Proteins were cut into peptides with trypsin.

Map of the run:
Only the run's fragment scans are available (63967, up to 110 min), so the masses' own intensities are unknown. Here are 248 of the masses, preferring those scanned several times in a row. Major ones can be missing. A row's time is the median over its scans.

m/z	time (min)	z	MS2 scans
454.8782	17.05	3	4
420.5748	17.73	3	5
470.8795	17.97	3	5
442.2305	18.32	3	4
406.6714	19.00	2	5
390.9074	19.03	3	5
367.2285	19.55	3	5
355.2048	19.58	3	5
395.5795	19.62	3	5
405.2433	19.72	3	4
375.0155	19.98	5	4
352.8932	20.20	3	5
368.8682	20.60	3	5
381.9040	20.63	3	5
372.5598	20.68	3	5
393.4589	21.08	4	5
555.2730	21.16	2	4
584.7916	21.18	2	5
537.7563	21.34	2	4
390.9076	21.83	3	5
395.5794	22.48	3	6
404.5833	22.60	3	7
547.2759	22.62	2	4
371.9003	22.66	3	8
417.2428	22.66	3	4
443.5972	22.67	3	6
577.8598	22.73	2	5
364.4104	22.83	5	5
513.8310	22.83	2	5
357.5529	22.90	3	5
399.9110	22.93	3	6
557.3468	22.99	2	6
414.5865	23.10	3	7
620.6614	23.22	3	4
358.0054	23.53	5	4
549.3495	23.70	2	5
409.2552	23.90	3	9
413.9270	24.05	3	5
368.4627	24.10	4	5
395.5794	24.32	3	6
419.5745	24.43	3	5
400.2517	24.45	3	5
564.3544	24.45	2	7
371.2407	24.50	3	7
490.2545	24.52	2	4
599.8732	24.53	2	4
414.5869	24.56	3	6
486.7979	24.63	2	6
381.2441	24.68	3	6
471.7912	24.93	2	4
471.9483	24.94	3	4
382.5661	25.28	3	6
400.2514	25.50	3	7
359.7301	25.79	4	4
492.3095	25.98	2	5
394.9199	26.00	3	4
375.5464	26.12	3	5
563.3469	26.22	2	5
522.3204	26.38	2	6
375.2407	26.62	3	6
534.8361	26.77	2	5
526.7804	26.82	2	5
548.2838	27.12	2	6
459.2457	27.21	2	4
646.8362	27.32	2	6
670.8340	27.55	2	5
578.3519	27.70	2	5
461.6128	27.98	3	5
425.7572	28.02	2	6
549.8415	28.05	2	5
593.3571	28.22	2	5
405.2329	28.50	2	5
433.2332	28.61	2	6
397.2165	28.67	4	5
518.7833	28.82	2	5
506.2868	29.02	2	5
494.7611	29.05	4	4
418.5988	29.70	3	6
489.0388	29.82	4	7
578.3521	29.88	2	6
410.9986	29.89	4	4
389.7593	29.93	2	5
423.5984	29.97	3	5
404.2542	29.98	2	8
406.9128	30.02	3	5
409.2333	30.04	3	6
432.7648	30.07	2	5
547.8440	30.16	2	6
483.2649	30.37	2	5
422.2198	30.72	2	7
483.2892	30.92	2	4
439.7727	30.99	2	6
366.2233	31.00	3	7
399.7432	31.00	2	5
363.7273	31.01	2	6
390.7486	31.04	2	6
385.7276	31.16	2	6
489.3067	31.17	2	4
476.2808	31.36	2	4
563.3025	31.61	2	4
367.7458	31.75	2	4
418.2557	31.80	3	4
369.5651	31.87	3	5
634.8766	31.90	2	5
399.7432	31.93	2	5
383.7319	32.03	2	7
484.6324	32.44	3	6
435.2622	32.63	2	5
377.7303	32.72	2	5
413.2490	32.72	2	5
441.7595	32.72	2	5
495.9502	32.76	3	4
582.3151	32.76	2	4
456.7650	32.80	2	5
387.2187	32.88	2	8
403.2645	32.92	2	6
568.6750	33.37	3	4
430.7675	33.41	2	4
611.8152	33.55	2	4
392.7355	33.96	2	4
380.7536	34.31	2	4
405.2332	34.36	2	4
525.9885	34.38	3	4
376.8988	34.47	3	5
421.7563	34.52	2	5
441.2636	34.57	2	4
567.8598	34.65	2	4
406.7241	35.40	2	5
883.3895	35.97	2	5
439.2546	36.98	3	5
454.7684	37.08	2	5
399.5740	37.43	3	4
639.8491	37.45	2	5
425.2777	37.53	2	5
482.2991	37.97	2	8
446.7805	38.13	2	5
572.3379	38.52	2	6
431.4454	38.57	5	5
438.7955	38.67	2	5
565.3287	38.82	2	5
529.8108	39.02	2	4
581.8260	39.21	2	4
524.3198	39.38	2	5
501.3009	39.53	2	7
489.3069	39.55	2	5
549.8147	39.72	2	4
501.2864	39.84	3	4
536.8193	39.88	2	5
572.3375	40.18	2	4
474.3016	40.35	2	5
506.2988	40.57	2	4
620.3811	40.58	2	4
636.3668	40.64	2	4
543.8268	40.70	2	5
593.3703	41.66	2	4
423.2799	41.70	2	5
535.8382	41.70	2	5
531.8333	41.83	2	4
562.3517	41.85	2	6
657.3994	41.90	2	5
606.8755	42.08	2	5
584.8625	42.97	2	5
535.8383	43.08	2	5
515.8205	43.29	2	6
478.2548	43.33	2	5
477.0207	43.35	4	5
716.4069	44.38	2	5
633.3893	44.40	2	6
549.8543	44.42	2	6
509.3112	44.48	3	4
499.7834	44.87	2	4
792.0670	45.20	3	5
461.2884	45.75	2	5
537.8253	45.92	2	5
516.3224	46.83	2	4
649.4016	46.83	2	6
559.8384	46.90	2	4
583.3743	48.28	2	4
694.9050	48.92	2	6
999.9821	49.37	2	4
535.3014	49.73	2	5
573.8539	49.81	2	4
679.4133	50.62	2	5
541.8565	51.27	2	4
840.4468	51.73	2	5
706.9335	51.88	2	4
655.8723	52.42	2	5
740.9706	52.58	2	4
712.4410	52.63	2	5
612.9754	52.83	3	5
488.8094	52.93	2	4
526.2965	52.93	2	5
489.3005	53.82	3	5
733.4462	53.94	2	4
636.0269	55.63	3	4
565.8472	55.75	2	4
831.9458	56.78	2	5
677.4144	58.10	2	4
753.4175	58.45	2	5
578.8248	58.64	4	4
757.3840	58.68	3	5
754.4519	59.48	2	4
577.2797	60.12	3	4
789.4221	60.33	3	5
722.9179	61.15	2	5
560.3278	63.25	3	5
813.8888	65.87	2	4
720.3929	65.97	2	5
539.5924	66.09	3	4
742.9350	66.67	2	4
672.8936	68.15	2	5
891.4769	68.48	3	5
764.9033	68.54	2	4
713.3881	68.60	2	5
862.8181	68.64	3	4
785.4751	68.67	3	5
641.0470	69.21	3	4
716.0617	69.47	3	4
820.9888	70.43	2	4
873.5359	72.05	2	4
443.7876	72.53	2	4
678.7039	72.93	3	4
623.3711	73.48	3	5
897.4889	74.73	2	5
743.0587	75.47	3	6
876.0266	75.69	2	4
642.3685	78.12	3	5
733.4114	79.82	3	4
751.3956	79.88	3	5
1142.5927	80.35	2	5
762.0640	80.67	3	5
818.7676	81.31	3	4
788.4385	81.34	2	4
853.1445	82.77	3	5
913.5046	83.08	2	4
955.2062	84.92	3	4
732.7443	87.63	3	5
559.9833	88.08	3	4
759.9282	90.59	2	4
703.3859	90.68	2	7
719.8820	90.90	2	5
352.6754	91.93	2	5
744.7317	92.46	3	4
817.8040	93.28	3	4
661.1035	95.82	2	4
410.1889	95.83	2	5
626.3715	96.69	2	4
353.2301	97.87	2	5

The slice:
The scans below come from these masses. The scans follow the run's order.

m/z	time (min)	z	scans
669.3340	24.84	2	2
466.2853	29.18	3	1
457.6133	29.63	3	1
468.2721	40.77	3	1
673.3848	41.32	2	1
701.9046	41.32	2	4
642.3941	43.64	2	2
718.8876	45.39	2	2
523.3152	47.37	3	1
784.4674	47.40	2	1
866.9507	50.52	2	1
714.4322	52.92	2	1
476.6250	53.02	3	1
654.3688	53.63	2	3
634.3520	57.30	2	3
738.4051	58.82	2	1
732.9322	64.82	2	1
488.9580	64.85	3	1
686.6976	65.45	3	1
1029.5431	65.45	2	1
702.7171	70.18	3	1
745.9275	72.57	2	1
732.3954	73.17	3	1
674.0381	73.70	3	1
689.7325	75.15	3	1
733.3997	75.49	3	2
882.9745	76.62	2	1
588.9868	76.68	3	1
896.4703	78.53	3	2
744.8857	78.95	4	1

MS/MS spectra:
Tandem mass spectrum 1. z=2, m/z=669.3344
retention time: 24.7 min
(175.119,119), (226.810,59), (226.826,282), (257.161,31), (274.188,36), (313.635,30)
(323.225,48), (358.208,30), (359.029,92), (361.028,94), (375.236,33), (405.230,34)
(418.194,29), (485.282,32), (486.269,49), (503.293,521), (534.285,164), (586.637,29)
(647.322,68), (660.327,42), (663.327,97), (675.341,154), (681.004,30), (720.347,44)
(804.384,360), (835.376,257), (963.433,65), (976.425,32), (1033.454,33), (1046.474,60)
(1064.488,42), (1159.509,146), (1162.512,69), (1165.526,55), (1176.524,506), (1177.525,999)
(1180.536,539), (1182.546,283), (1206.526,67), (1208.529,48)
Best match: [TMTpro]-GGDEGDQTVR, confident
Marked peaks: y1 = 175.119, y2-NH3 = 257.161, y2 = 274.188, y3-NH3 = 358.208, y3 = 375.236, y4-H2O = 485.282, y4-NH3 = 486.269, y4 = 503.293, b3 = 534.285, p-H2O^2 = 660.327, b4 = 663.327, y6 = 675.341, b5 = 720.347, y7 = 804.384, b6 = 835.376, b7 = 963.433, y9 = 976.425, b8-H2O = 1046.474, b8 = 1064.488

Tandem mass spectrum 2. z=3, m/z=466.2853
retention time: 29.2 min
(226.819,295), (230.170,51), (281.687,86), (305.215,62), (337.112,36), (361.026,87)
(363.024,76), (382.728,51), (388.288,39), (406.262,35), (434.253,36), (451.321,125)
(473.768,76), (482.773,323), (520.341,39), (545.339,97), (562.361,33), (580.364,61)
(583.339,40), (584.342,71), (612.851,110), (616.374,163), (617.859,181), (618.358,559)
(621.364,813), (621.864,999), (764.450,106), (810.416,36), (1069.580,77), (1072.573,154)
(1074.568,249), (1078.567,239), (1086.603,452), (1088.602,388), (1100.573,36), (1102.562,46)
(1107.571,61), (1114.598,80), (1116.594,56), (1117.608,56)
Best match: [TMTpro]-TRAPSEK[TMTpro], probable
Marked peaks: b2^2 = 281.687, cleaved tag = 305.215, y4^2 = 382.728, b1 = 406.262, y1 = 451.321, b6^2 = 473.768, b2-NH3 = 545.339, b2 = 562.361, y2 = 580.364, b3-NH3 = 616.374, y4 = 764.450

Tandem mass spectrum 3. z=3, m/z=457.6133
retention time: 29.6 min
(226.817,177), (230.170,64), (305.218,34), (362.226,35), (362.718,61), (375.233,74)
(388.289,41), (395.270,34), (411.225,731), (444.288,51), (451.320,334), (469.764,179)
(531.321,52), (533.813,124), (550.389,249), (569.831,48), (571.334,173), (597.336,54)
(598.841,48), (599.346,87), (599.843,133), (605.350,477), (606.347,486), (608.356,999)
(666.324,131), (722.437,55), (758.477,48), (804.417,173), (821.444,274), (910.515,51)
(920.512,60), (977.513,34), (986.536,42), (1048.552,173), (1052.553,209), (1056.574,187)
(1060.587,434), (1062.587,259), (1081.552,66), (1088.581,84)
Best match: [TMTpro]-RSTGDVK[TMTpro], confident
Marked peaks: b5^2 = 411.225, y1 = 451.320, b2-NH3 = 531.321, y2 = 550.389, y4 = 722.437, b5-NH3 = 804.417, b5 = 821.444, y6 = 910.515, b6 = 920.512

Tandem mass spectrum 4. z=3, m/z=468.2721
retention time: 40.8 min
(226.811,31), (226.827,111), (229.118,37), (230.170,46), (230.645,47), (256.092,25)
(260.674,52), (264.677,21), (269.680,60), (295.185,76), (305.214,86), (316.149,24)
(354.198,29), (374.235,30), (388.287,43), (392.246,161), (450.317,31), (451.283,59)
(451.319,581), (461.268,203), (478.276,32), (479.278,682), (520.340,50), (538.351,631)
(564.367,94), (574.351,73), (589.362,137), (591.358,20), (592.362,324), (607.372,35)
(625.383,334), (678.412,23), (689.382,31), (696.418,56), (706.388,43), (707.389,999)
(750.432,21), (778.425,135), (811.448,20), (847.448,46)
Best match: [TMTpro]-SSLDASSK[TMTpro], confident
Marked peaks: int(LD) = 229.118, y2-H2O^2 = 260.674, y2^2 = 269.680, cleaved tag = 305.214, int(SLD) = 316.149, b1 = 392.246, a2 = 451.283, y1 = 451.319, b2-H2O = 461.268, b2 = 479.278, y2-H2O = 520.340, y2 = 538.351, a3 = 564.367, b3-H2O = 574.351, b3 = 592.362, y3-H2O = 607.372, y3 = 625.383, y4-H2O = 678.412, b4-H2O = 689.382, y4 = 696.418, b4 = 707.389, a5 = 750.432, b5 = 778.425, y5 = 811.448, b6-H2O = 847.448

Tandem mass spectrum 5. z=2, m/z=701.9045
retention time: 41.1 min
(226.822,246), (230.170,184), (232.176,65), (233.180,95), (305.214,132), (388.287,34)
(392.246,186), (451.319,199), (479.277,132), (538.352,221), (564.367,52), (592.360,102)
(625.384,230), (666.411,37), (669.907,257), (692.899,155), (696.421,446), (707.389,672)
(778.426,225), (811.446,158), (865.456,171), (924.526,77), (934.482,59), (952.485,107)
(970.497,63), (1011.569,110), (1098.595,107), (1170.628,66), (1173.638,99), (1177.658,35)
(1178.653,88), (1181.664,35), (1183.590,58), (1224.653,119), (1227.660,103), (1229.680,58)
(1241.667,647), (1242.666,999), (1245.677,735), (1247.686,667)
Same neutral mass as scan 4, in a different charge state and at about the same time. The peaks in common include that scan's b3, b4, b5, y1, y2, y3, y4 and y5.
Best match: [TMTpro]-SSLDASSK[TMTpro], confident
Marked peaks: cleaved tag = 305.214, b1 = 392.246, y1 = 451.319, b2 = 479.277, y2 = 538.352, a3 = 564.367, b3 = 592.360, y3 = 625.384, p-H2O^2 = 692.899, y4 = 696.421, b4 = 707.389, b5 = 778.426, y5 = 811.446, b6 = 865.456, y6 = 924.526, b7-H2O = 934.482, b7 = 952.485, y7 = 1011.569

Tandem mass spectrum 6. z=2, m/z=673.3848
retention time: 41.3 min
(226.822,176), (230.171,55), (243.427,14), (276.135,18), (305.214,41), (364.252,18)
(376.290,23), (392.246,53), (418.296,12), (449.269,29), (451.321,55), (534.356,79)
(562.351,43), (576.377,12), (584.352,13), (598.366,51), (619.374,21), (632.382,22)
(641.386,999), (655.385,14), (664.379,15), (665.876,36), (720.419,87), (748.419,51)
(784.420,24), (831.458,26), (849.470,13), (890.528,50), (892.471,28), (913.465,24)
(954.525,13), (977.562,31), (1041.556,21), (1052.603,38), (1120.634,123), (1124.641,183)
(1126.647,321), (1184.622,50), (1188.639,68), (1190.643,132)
Best match: [TMTpro]-SGLGEM[Oxidation]K[TMTpro], probable
Marked peaks: cleaved tag = 305.214, a1 = 364.252, b1 = 392.246, b2 = 449.269, y1 = 451.321, a3 = 534.356, b3 = 562.351, b4 = 619.374, p-CH4SO^2 = 641.386, p-H2O^2 = 664.379, a5 = 720.419, b5 = 748.419, y4 = 784.420, b6-CH4SO = 831.458, y6-CH4SO = 890.528, y6 = 954.525

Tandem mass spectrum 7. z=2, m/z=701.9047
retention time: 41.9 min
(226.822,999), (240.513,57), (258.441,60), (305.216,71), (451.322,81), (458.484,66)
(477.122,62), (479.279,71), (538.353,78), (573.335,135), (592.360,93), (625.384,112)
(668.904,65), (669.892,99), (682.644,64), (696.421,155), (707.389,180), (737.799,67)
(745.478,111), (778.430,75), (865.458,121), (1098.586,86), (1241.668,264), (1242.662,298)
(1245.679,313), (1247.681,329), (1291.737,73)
Same neutral mass as scan 4, in a different charge state. The peaks in common include that scan's b2, b3, b4, b5, y1, y2, y3 and y4.
Best match: [TMTpro]-SSLDASSK[TMTpro], confident
Marked peaks: cleaved tag = 305.216, y1 = 451.322, b2 = 479.279, y2 = 538.353, b3 = 592.360, y3 = 625.384, y4 = 696.421, b4 = 707.389, b5 = 778.430, b6 = 865.458

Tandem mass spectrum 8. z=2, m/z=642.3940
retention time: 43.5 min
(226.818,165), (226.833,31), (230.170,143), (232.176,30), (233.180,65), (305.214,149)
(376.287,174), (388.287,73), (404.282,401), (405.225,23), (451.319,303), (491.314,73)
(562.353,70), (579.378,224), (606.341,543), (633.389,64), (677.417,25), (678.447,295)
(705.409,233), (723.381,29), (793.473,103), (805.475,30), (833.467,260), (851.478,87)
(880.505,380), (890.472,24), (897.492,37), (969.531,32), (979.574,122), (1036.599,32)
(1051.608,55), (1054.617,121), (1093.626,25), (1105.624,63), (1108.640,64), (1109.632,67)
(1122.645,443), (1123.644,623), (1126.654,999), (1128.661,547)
Best match: no peptide assigned

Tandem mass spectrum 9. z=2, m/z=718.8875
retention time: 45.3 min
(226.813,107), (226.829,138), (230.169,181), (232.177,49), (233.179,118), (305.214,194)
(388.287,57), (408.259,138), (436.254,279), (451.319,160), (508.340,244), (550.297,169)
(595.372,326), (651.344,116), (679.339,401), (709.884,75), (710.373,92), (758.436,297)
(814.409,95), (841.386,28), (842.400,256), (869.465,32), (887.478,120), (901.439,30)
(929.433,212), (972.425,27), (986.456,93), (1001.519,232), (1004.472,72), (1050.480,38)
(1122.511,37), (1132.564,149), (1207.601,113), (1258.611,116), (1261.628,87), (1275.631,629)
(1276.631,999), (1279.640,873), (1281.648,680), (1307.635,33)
Best match: [TMTpro]-MNEYSGK[TMTpro], confident
Marked peaks: cleaved tag = 305.214, a1 = 408.259, b1 = 436.254, y1 = 451.319, y2 = 508.340, b2 = 550.297, y3 = 595.372, a3 = 651.344, b3 = 679.339, p-H2O^2 = 709.884, p-NH3^2 = 710.373, y4 = 758.436, a4 = 814.409, b4 = 842.400, y5-H2O = 869.465, y5 = 887.478, a5 = 901.439, b5 = 929.433, b6 = 986.456, y6 = 1001.519

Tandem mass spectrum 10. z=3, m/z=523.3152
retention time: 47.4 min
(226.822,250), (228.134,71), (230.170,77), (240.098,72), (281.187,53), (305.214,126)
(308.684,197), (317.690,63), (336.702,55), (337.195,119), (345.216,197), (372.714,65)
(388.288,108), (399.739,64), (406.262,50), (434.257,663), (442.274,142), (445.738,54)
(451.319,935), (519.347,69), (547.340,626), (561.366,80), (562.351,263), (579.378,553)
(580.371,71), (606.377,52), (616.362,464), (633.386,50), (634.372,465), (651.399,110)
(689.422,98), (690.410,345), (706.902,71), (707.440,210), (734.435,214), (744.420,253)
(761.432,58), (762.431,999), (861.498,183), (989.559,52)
Best match: [TMTpro]-ELSQVQQK[TMTpro], confident
Marked peaks: int(QV) = 228.134, cleaved tag = 305.214, a1 = 406.262, b1 = 434.257, y1 = 451.319, a2 = 519.347, b2 = 547.340, y2-H2O = 561.366, y2-NH3 = 562.351, y2 = 579.378, a3 = 606.377, b3-H2O = 616.362, b3 = 634.372, y3-H2O = 689.422, y3-NH3 = 690.410, y3 = 707.440, a4 = 734.435, b4-H2O = 744.420, b4 = 762.431, b5 = 861.498, b6 = 989.559

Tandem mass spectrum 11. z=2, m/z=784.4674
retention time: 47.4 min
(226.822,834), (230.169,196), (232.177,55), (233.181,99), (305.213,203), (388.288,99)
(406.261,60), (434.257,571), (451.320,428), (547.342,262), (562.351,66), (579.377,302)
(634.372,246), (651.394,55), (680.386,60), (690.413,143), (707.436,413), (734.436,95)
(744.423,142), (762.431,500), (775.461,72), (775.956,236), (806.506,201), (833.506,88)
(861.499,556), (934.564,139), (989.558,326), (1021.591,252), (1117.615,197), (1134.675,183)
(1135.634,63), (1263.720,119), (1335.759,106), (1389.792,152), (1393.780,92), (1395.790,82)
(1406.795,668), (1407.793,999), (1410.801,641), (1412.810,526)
The same neutral mass as scan 10, in a different charge state and at about the same time. The peaks in common include that scan's b2, b3, b4, b5, b6, y1, y2 and y3.
Best match: [TMTpro]-ELSQVQQK[TMTpro], confident
Marked peaks: cleaved tag = 305.213, a1 = 406.261, b1 = 434.257, y1 = 451.320, b2 = 547.342, y2-NH3 = 562.351, y2 = 579.377, b3 = 634.372, y3-NH3 = 690.413, y3 = 707.436, a4 = 734.436, b4-H2O = 744.423, b4 = 762.431, p-H2O^2 = 775.461, p-NH3^2 = 775.956, y4 = 806.506, a5 = 833.506, b5 = 861.499, y5 = 934.564, b6 = 989.558, y6 = 1021.591, b7 = 1117.615, y7 = 1134.675

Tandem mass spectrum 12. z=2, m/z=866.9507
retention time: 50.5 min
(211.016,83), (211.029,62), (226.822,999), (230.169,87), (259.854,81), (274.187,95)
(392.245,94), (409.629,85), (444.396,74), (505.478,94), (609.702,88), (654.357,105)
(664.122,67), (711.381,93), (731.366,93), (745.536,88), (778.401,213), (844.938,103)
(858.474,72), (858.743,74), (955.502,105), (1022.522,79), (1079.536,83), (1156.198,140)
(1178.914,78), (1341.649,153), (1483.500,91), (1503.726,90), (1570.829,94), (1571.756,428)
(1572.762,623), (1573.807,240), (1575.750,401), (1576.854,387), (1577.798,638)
Best match: [TMTpro]-SAGGSNPFGPPSTPR, probable
Marked peaks: b1 = 392.245, y6 = 654.357, y7 = 711.381, b6 = 778.401, y9 = 955.502, b8 = 1022.522, b9 = 1079.536, y14 = 1341.649

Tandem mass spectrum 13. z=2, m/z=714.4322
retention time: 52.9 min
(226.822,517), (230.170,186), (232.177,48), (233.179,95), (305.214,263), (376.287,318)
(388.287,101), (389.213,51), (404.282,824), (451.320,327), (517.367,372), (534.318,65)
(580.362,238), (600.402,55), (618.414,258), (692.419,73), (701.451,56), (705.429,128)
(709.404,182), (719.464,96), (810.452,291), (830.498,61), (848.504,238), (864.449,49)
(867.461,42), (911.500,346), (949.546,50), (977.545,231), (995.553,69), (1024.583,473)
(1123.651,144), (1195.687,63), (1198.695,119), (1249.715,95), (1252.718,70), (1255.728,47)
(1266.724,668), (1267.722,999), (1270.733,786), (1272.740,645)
Best match: [TMTpro]-VLTTEEK[TMTpro], confident
Marked peaks: cleaved tag = 305.214, a1 = 376.287, b1 = 404.282, y1 = 451.320, b2 = 517.367, y2 = 580.362, b3-H2O = 600.402, b3 = 618.414, b4-H2O = 701.451, p-H2O^2 = 705.429, y3 = 709.404, b4 = 719.464, y4 = 810.452, b5-H2O = 830.498, b5 = 848.504, y5 = 911.500, a6 = 949.546, b6 = 977.545, y6 = 1024.583

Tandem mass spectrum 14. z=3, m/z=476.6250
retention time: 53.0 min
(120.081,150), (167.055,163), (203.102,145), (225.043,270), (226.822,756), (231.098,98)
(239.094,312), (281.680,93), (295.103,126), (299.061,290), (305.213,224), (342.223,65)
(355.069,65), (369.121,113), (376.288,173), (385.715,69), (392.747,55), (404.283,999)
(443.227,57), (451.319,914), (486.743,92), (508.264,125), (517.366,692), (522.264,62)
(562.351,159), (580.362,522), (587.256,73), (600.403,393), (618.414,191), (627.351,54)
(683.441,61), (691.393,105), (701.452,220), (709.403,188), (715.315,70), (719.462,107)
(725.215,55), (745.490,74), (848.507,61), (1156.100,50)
Same neutral mass as scan 13, in a different charge state and at about the same time. Recurring here: scan 13's b1, b2, b3, b4, b5, y1, y2 and y3.
Best match: [TMTpro]-VLTTEEK[TMTpro], confident
Marked peaks: int(TT) = 203.102, int(TE) = 231.098, y2-H2O^2 = 281.680, cleaved tag = 305.213, a1 = 376.288, b1 = 404.283, y1 = 451.319, b2 = 517.366, y2-H2O = 562.351, y2 = 580.362, b3-H2O = 600.403, b3 = 618.414, y3-H2O = 691.393, b4-H2O = 701.452, y3 = 709.403, b4 = 719.462, b5 = 848.507

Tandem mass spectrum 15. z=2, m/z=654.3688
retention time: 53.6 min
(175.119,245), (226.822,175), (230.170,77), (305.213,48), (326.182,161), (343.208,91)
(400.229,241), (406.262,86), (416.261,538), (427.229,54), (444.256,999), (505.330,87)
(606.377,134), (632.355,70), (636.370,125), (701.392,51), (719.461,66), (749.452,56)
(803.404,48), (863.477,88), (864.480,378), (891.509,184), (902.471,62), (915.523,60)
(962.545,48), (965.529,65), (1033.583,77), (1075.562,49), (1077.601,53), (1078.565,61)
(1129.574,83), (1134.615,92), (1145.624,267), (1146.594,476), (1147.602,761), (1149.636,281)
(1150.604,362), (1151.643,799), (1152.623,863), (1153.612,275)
Best match: [TMTpro]-TVMLDTPAR, confident
Marked peaks: y1 = 175.119, cleaved tag = 305.213, y3-NH3 = 326.182, y3 = 343.208, b1 = 406.262, y4-NH3 = 427.229, y4 = 444.256, b2 = 505.330, b3 = 636.370, b4 = 749.452, y7 = 803.404, b5 = 864.480, y8 = 902.471, b6 = 965.529
Probably co-isolated: [TMTpro]-STIIGDAAVR, charge 2, m/z 653.89; its peaks: y4 = 416.261, b3 = 606.377, y7 = 701.392, b4 = 719.461, b6 = 891.509, y9 = 915.523, b7 = 962.545, b8 = 1033.583

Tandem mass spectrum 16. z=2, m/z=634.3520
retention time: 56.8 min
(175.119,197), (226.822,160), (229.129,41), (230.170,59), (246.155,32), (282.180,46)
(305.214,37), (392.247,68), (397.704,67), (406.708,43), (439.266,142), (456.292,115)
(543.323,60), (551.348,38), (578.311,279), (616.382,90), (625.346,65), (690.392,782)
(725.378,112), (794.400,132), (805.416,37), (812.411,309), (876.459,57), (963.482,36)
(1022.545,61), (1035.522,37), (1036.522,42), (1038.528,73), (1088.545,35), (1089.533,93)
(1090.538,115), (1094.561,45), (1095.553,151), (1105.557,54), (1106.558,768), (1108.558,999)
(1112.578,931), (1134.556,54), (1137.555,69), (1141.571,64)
Best match: [TMTpro]-SADFSPLAR, confident
Marked peaks: y1 = 175.119, y2-NH3 = 229.129, y2 = 246.155, int(PLA) = 282.180, cleaved tag = 305.214, b1 = 392.247, y4-NH3 = 439.266, y4 = 456.292, y5 = 543.323, b3 = 578.311, p-H2O^2 = 625.346, y6 = 690.392, b4 = 725.378, b5-H2O = 794.400, y7 = 805.416, b5 = 812.411, y8 = 876.459, b7 = 1022.545

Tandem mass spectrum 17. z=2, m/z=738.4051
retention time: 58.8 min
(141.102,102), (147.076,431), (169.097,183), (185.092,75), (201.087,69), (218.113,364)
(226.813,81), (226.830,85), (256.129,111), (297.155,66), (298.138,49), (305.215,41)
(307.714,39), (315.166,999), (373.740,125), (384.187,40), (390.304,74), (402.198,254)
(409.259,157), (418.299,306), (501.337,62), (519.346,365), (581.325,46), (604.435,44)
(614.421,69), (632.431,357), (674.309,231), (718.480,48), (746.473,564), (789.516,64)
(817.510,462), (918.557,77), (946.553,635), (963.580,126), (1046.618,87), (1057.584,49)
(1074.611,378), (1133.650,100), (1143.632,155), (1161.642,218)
Best match: [TMTpro]-LTLNAEQSPAQ, confident
Marked peaks: int(PA-CO) = 141.102, y1 = 147.076, int(PA) = 169.097, int(SP) = 185.092, y2-NH3 = 201.087, y2 = 218.113, int(SPA) = 256.129, y3-H2O = 297.155, y3-NH3 = 298.138, cleaved tag = 305.215, y3 = 315.166, y4-H2O = 384.187, a1 = 390.304, y4 = 402.198, b1 = 418.299, b2-H2O = 501.337, b2 = 519.346, a3 = 604.435, b3-H2O = 614.421, b3 = 632.431, a4 = 718.480, b4 = 746.473, a5 = 789.516, b5 = 817.510, a6 = 918.557, b6 = 946.553, a7 = 1046.618, b7-NH3 = 1057.584, b7 = 1074.611, a8 = 1133.650, b8-H2O = 1143.632, b8 = 1161.642

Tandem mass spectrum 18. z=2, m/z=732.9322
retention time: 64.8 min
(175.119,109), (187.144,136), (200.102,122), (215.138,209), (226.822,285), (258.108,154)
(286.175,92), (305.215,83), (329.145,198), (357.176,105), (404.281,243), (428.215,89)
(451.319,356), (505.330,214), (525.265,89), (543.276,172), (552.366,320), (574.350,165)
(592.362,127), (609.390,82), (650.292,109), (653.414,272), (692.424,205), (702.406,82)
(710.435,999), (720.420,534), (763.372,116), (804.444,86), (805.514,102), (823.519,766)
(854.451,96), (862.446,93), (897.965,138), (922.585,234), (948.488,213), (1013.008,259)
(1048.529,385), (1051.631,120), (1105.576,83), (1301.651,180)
Best match: TLAQEVLGTTK[TMTpro], confident
Marked peaks: a2 = 187.144, int(AQ) = 200.102, b2 = 215.138, int(QE) = 258.108, b3 = 286.175, cleaved tag = 305.215, int(AQE) = 329.145, int(QEV) = 357.176, int(AQEV) = 428.215, y1 = 451.319, b5-H2O = 525.265, b5 = 543.276, y2 = 552.366, y3 = 653.414, y4-H2O = 692.424, y4 = 710.435, y5-H2O = 805.514, y5 = 823.519, y6 = 922.585, y7 = 1051.631

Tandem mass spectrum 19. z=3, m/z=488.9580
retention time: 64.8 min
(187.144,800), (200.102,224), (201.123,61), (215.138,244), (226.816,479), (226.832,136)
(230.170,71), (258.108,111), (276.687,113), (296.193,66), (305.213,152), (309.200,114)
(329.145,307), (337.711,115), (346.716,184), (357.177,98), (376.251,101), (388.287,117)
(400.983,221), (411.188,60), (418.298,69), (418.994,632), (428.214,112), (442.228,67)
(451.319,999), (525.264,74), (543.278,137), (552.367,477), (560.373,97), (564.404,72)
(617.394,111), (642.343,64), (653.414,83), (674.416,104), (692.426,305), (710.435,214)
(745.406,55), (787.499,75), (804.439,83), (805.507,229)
The same neutral mass as scan 18, at another charge and at about the same time. Shared peaks include that scan's b2, b5, y1, y2, y3 and y4.
Best match: TLAQEVLGTTK[TMTpro], confident
Marked peaks: a2 = 187.144, int(AQ) = 200.102, b2 = 215.138, int(QE) = 258.108, y2^2 = 276.687, cleaved tag = 305.213, int(AQE) = 329.145, y4-H2O^2 = 346.716, int(QEV) = 357.177, int(AQEV) = 428.214, int(LAQE) = 442.228, y1 = 451.319, b5-H2O = 525.264, b5 = 543.278, y2 = 552.367, b6 = 642.343, y3 = 653.414, y4-H2O = 692.426, y4 = 710.435, y5-H2O = 805.507

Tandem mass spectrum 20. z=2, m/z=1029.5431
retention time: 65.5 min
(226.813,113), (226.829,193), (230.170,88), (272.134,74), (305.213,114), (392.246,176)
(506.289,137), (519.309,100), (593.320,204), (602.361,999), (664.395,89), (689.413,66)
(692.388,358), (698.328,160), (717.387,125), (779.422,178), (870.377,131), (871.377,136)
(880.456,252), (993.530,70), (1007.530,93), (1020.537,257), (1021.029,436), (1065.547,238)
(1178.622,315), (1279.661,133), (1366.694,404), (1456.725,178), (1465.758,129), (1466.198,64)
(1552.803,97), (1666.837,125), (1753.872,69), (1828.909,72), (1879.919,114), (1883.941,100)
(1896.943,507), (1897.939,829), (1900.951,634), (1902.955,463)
Best match: [TMTpro]-SNSVSTGQIYDTVLNR, confident
Marked peaks: y2-NH3 = 272.134, cleaved tag = 305.213, b1 = 392.246, b2 = 506.289, b3 = 593.320, y5 = 602.361, a4 = 664.395, b4 = 692.388, y6 = 717.387, b5 = 779.422, y8 = 993.530, p-H2O^2 = 1020.537, p-NH3^2 = 1021.029, b8 = 1065.547, b9 = 1178.622, y11 = 1279.661, y12 = 1366.694, b11 = 1456.725, y13 = 1465.758, y14 = 1552.803, y15 = 1666.837

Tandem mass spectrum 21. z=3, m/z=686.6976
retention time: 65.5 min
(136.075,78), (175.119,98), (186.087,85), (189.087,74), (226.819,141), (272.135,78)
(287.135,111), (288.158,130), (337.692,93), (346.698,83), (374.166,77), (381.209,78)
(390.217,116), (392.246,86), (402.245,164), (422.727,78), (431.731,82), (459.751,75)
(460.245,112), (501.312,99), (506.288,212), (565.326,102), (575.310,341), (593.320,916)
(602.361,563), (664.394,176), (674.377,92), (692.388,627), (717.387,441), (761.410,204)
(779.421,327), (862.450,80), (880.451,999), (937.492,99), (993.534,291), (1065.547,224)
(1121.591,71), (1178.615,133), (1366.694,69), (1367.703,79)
Same neutral mass as scan 20, at another charge and at about the same time. The peaks in common include scan 20's b3, b4, b5, b8, y5, y6, y8 and y12.
Best match: [TMTpro]-SNSVSTGQIYDTVLNR, confident
Marked peaks: Imm-Y = 136.075, y1 = 175.119, int(GQ) = 186.087, int(ST) = 189.087, y2-NH3 = 272.135, int(TGQ) = 287.135, int(STGQ) = 374.166, b1 = 392.246, y3 = 402.245, y4 = 501.312, b2 = 506.288, a3 = 565.326, b3-H2O = 575.310, b3 = 593.320, y5 = 602.361, a4 = 664.394, b4-H2O = 674.377, b4 = 692.388, y6 = 717.387, b5-H2O = 761.410, b5 = 779.421, b6-H2O = 862.450, y7 = 880.451, b7 = 937.492, y8 = 993.534, b8 = 1065.547, y9 = 1121.591, y12 = 1366.694, y12 isotope = 1367.703

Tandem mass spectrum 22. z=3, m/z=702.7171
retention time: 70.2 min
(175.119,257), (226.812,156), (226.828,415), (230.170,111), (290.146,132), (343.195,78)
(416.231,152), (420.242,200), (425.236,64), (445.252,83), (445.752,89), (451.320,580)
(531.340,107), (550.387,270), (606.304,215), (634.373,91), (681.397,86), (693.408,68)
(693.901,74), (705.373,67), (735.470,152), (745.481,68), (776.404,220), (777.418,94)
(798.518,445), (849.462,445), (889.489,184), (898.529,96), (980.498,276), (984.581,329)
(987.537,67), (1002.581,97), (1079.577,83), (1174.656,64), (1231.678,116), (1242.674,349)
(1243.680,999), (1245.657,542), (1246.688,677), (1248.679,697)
Best match: [TMTpro]-N[Deamidated]LTSQMVEYGQVK[TMTpro], confident
Marked peaks: b1 = 420.242, y1 = 451.320, y2 = 550.387, b3 = 634.373, y4 = 735.470, b5 = 849.462, y5 = 898.529, b6 = 980.498, b7 = 1079.577

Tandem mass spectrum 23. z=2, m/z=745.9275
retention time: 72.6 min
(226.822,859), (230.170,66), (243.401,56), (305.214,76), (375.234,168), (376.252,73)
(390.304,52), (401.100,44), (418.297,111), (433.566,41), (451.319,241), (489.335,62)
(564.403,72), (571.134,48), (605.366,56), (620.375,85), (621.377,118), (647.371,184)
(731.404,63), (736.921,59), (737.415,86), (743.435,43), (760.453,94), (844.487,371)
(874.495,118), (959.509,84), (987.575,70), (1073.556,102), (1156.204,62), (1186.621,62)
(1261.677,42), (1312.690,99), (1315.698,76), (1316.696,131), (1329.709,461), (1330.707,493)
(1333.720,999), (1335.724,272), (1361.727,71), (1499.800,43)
Best match: [TMTpro]-LNDINLESIR, confident
Marked peaks: cleaved tag = 305.214, y3 = 375.234, a1 = 390.304, b1 = 418.297, b3 = 647.371, y6 = 731.404, p-H2O^2 = 736.921, p-NH3^2 = 737.415, b4 = 760.453, y7 = 844.487, b5 = 874.495, y8 = 959.509, b6 = 987.575, y9 = 1073.556, b8-NH3 = 1186.621

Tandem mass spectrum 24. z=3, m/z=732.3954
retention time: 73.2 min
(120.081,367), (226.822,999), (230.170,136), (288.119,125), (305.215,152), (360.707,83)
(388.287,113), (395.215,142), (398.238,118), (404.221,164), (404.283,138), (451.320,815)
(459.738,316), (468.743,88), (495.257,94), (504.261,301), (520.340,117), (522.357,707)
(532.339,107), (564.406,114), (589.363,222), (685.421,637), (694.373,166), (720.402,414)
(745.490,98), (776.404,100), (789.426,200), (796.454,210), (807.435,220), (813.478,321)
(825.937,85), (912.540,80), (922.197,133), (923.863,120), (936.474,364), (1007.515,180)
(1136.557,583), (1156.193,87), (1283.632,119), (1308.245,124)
Best match: [TMTpro]-VQGMSEAEFVQYAK[TMTpro], confident
Marked peaks: Imm-F = 120.081, int(SEA) = 288.119, cleaved tag = 305.215, b1 = 404.283, y1 = 451.320, y2 = 522.357, b2 = 532.339, b3 = 589.363, y3 = 685.421, b4 = 720.402, b5-H2O = 789.426, y4-NH3 = 796.454, b5 = 807.435, y4 = 813.478, y5 = 912.540, b6 = 936.474, b7 = 1007.515, b8 = 1136.557, b9 = 1283.632

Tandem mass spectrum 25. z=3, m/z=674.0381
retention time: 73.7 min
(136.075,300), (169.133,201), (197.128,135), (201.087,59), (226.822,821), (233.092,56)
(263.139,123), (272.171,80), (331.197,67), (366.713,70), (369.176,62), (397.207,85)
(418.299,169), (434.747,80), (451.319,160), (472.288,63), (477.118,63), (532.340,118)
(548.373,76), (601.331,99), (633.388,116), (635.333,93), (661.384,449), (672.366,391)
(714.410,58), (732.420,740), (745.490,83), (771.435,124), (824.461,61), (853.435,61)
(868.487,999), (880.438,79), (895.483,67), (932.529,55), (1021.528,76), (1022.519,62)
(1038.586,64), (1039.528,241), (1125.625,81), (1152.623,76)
Best match: [TMTpro]-LNEAYSGLPVAEVTPR, confident
Marked peaks: Imm-Y = 136.075, int(PV-CO) = 169.133, int(PV) = 197.128, int(EA) = 201.087, y2 = 272.171, int(PVAE) = 397.207, b1 = 418.299, y8^2 = 434.747, y4 = 472.288, b2 = 532.340, y5 = 601.331, a3 = 633.388, b3 = 661.384, y6 = 672.366, b4-H2O = 714.410, b4 = 732.420, y7 = 771.435, y8 = 868.487, b5 = 895.483, b7-H2O = 1021.528, b7-NH3 = 1022.519, y10 = 1038.586, b7 = 1039.528, y11 = 1125.625, b8 = 1152.623

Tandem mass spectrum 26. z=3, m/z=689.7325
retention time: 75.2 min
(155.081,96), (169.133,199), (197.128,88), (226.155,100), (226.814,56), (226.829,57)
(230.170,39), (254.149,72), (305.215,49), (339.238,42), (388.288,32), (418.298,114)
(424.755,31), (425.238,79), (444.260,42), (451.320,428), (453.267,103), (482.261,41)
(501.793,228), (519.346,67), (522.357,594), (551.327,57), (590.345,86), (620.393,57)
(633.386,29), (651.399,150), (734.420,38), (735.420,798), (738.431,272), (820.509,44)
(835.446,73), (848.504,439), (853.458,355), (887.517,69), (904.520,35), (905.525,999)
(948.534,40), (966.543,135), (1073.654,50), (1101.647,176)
Best match: [TMTpro]-LTTDIGPVIDSEAK[TMTpro], confident
Marked peaks: int(GP) = 155.081, int(PV-CO) = 169.133, int(PV) = 197.128, int(GPV) = 254.149, cleaved tag = 305.215, b1 = 418.298, int(PVID) = 425.238, y1 = 451.320, b2 = 519.346, y2 = 522.357, b3 = 620.393, y3-H2O = 633.386, y3 = 651.399, b4 = 735.420, y4 = 738.431, a5 = 820.509, y5-H2O = 835.446, b5 = 848.504, y5 = 853.458, b6-H2O = 887.517, b6 = 905.525, y6-H2O = 948.534, y6 = 966.543, a8 = 1073.654, b8 = 1101.647

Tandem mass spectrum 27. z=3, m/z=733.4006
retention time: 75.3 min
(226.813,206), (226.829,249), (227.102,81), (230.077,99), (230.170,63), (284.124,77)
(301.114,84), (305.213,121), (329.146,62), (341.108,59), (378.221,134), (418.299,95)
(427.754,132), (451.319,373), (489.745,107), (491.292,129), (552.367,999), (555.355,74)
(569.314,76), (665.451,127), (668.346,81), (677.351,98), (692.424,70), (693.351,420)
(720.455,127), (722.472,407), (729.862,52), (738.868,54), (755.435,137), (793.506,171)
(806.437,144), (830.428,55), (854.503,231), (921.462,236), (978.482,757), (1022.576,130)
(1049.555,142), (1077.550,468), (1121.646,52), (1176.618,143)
Best match: [TMTpro]-WSDIDGVVN[Deamidated]NAGITK[TMTpro], possible; or [TMTpro]-WSDIDGVVNN[Deamidated]AGITK[TMTpro], possible
Marked peaks under the best match: int(N[Deamidated]N) = 230.077, int(N[Deamidated]NA) = 301.114, cleaved tag = 305.213, int(VN[Deamidated]N) = 329.146, y1 = 451.319, b1 = 491.292, y2 = 552.367, y3 = 665.451, b3 = 693.351, y4 = 722.472, y5 = 793.506, b4 = 806.437, b5 = 921.462, b6 = 978.482, y7 = 1022.576, a7 = 1049.555, b7 = 1077.550, y8 = 1121.646, b8 = 1176.618

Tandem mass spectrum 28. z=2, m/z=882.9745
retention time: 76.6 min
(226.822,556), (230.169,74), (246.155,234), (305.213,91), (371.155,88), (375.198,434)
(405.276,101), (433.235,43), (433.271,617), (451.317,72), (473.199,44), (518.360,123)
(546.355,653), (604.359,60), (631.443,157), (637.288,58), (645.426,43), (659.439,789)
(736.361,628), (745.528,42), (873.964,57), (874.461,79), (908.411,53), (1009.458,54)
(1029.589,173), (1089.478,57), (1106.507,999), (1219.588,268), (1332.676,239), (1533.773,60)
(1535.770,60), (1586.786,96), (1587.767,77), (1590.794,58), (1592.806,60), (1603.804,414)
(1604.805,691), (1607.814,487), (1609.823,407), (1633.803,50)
Best match: [TMTpro]-QLLPTGDVFDEAR, confident
Marked peaks: y2 = 246.155, cleaved tag = 305.213, int(PTGD) = 371.155, y3 = 375.198, a1 = 405.276, b1 = 433.271, y4-NH3 = 473.199, a2 = 518.360, b2 = 546.355, a3 = 631.443, y5 = 637.288, b3 = 659.439, y6 = 736.361, p-H2O^2 = 873.964, p-NH3^2 = 874.461, y8 = 908.411, y9 = 1009.458, b7 = 1029.589, y10-NH3 = 1089.478, y10 = 1106.507, y11 = 1219.588, y12 = 1332.676

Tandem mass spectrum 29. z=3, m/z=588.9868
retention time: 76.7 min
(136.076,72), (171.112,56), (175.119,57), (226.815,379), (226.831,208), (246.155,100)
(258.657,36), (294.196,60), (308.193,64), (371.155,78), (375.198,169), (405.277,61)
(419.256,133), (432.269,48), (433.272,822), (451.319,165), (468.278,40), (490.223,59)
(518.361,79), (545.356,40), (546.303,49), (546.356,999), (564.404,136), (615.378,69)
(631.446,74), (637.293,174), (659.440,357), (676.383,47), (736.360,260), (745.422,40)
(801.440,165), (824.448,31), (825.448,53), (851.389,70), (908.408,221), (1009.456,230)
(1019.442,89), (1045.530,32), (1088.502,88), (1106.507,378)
Same neutral mass as scan 28, in a different charge state and at about the same time. The peaks in common include scan 28's b3, y2, y3, y5, y6, y8, y9 and y10.
Best match: [TMTpro]-QLLPTGDVFDEAR, confident
Marked peaks: y1 = 175.119, y2 = 246.155, int(PTGD) = 371.155, y3 = 375.198, a1 = 405.277, b1 = 433.272, y4 = 490.223, a2 = 518.361, b2 = 546.356, a3 = 631.446, y5 = 637.293, b3 = 659.440, y6 = 736.360, y7 = 851.389, y8 = 908.408, y9 = 1009.456, y10-H2O = 1088.502, y10 = 1106.507

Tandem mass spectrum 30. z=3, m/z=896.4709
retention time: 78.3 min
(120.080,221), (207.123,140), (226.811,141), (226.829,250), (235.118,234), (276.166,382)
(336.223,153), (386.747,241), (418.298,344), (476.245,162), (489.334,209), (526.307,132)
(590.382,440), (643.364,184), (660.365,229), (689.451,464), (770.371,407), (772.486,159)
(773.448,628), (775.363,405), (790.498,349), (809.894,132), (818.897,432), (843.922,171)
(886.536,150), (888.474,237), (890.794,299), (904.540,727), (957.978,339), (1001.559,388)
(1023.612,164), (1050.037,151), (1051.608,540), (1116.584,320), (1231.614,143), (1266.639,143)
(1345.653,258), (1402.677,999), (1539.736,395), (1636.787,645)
Best match: [TMTpro]-IATVTNFPHGNDDIDIALAETR, confident
Marked peaks: Imm-F = 120.080, int(PH-CO) = 207.123, int(PH) = 235.118, y2 = 276.166, b1 = 418.298, y4 = 476.245, b2 = 489.334, b3 = 590.382, b9^2 = 643.364, y6 = 660.365, b4 = 689.451, y14^2 = 770.371, b5-H2O = 772.486, y7 = 773.448, b5 = 790.498, y15-H2O^2 = 809.894, y15^2 = 818.897, b13^2 = 843.922, b6-H2O = 886.536, y8 = 888.474, p-NH3^3 = 890.794, b6 = 904.540, b15^2 = 957.978, y9 = 1001.559, a7 = 1023.612, b17^2 = 1050.037, b7 = 1051.608, y10 = 1116.584, y11 = 1231.614, y12 = 1345.653, y13 = 1402.677, y14 = 1539.736, y15 = 1636.787

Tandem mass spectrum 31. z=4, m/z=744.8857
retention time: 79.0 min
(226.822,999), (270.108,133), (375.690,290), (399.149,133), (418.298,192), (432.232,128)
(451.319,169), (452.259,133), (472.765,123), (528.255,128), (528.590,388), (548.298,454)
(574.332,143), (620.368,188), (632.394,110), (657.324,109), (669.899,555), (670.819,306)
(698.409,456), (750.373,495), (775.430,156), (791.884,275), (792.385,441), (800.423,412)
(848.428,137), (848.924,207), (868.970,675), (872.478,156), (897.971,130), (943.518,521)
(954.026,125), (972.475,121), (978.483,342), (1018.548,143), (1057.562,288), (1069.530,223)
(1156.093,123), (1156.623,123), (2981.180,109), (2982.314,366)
Best match: [TMTpro]-YPHEGWEHIEIVLPGDPETLNAR, probable
Marked peaks: b10^3 = 528.255, y5 = 574.332, b8^2 = 670.819, b10^2 = 791.884, b10^2 isotope = 792.385, y7 = 800.423, b11^2 = 848.428, b11^2 isotope = 848.924, b12^2 = 897.971, y9 = 972.475, y10 = 1069.530

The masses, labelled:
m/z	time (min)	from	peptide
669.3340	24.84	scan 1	[TMTpro]-GGDEGDQTVR
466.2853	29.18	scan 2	[TMTpro]-TRAPSEK[TMTpro]
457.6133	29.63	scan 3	[TMTpro]-RSTGDVK[TMTpro]
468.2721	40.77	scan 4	[TMTpro]-SSLDASSK[TMTpro]
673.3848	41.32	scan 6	[TMTpro]-SGLGEM[Oxidation]K[TMTpro]
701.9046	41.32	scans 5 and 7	[TMTpro]-SSLDASSK[TMTpro]
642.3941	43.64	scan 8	no label
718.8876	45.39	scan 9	[TMTpro]-MNEYSGK[TMTpro]
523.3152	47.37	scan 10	[TMTpro]-ELSQVQQK[TMTpro]
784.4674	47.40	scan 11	[TMTpro]-ELSQVQQK[TMTpro]
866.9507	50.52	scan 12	[TMTpro]-SAGGSNPFGPPSTPR
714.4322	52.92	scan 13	[TMTpro]-VLTTEEK[TMTpro]
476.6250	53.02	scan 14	[TMTpro]-VLTTEEK[TMTpro]
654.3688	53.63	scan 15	[TMTpro]-TVMLDTPAR
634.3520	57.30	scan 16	[TMTpro]-SADFSPLAR
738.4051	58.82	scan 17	[TMTpro]-LTLNAEQSPAQ
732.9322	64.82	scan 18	TLAQEVLGTTK[TMTpro]
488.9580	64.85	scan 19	TLAQEVLGTTK[TMTpro]
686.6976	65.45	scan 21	[TMTpro]-SNSVSTGQIYDTVLNR
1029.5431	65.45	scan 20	[TMTpro]-SNSVSTGQIYDTVLNR
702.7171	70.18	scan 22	[TMTpro]-N[Deamidated]LTSQMVEYGQVK[TMTpro]
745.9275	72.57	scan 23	[TMTpro]-LNDINLESIR
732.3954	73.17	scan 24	[TMTpro]-VQGMSEAEFVQYAK[TMTpro]
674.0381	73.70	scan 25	[TMTpro]-LNEAYSGLPVAEVTPR
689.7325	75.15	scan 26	[TMTpro]-LTTDIGPVIDSEAK[TMTpro]
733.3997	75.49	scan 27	[TMTpro]-WSDIDGVVN[Deamidated]NAGITK[TMTpro] (site uncertain)
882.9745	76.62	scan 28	[TMTpro]-QLLPTGDVFDEAR
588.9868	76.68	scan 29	[TMTpro]-QLLPTGDVFDEAR
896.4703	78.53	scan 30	[TMTpro]-IATVTNFPHGNDDIDIALAETR
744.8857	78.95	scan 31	[TMTpro]-YPHEGWEHIEIVLPGDPETLNAR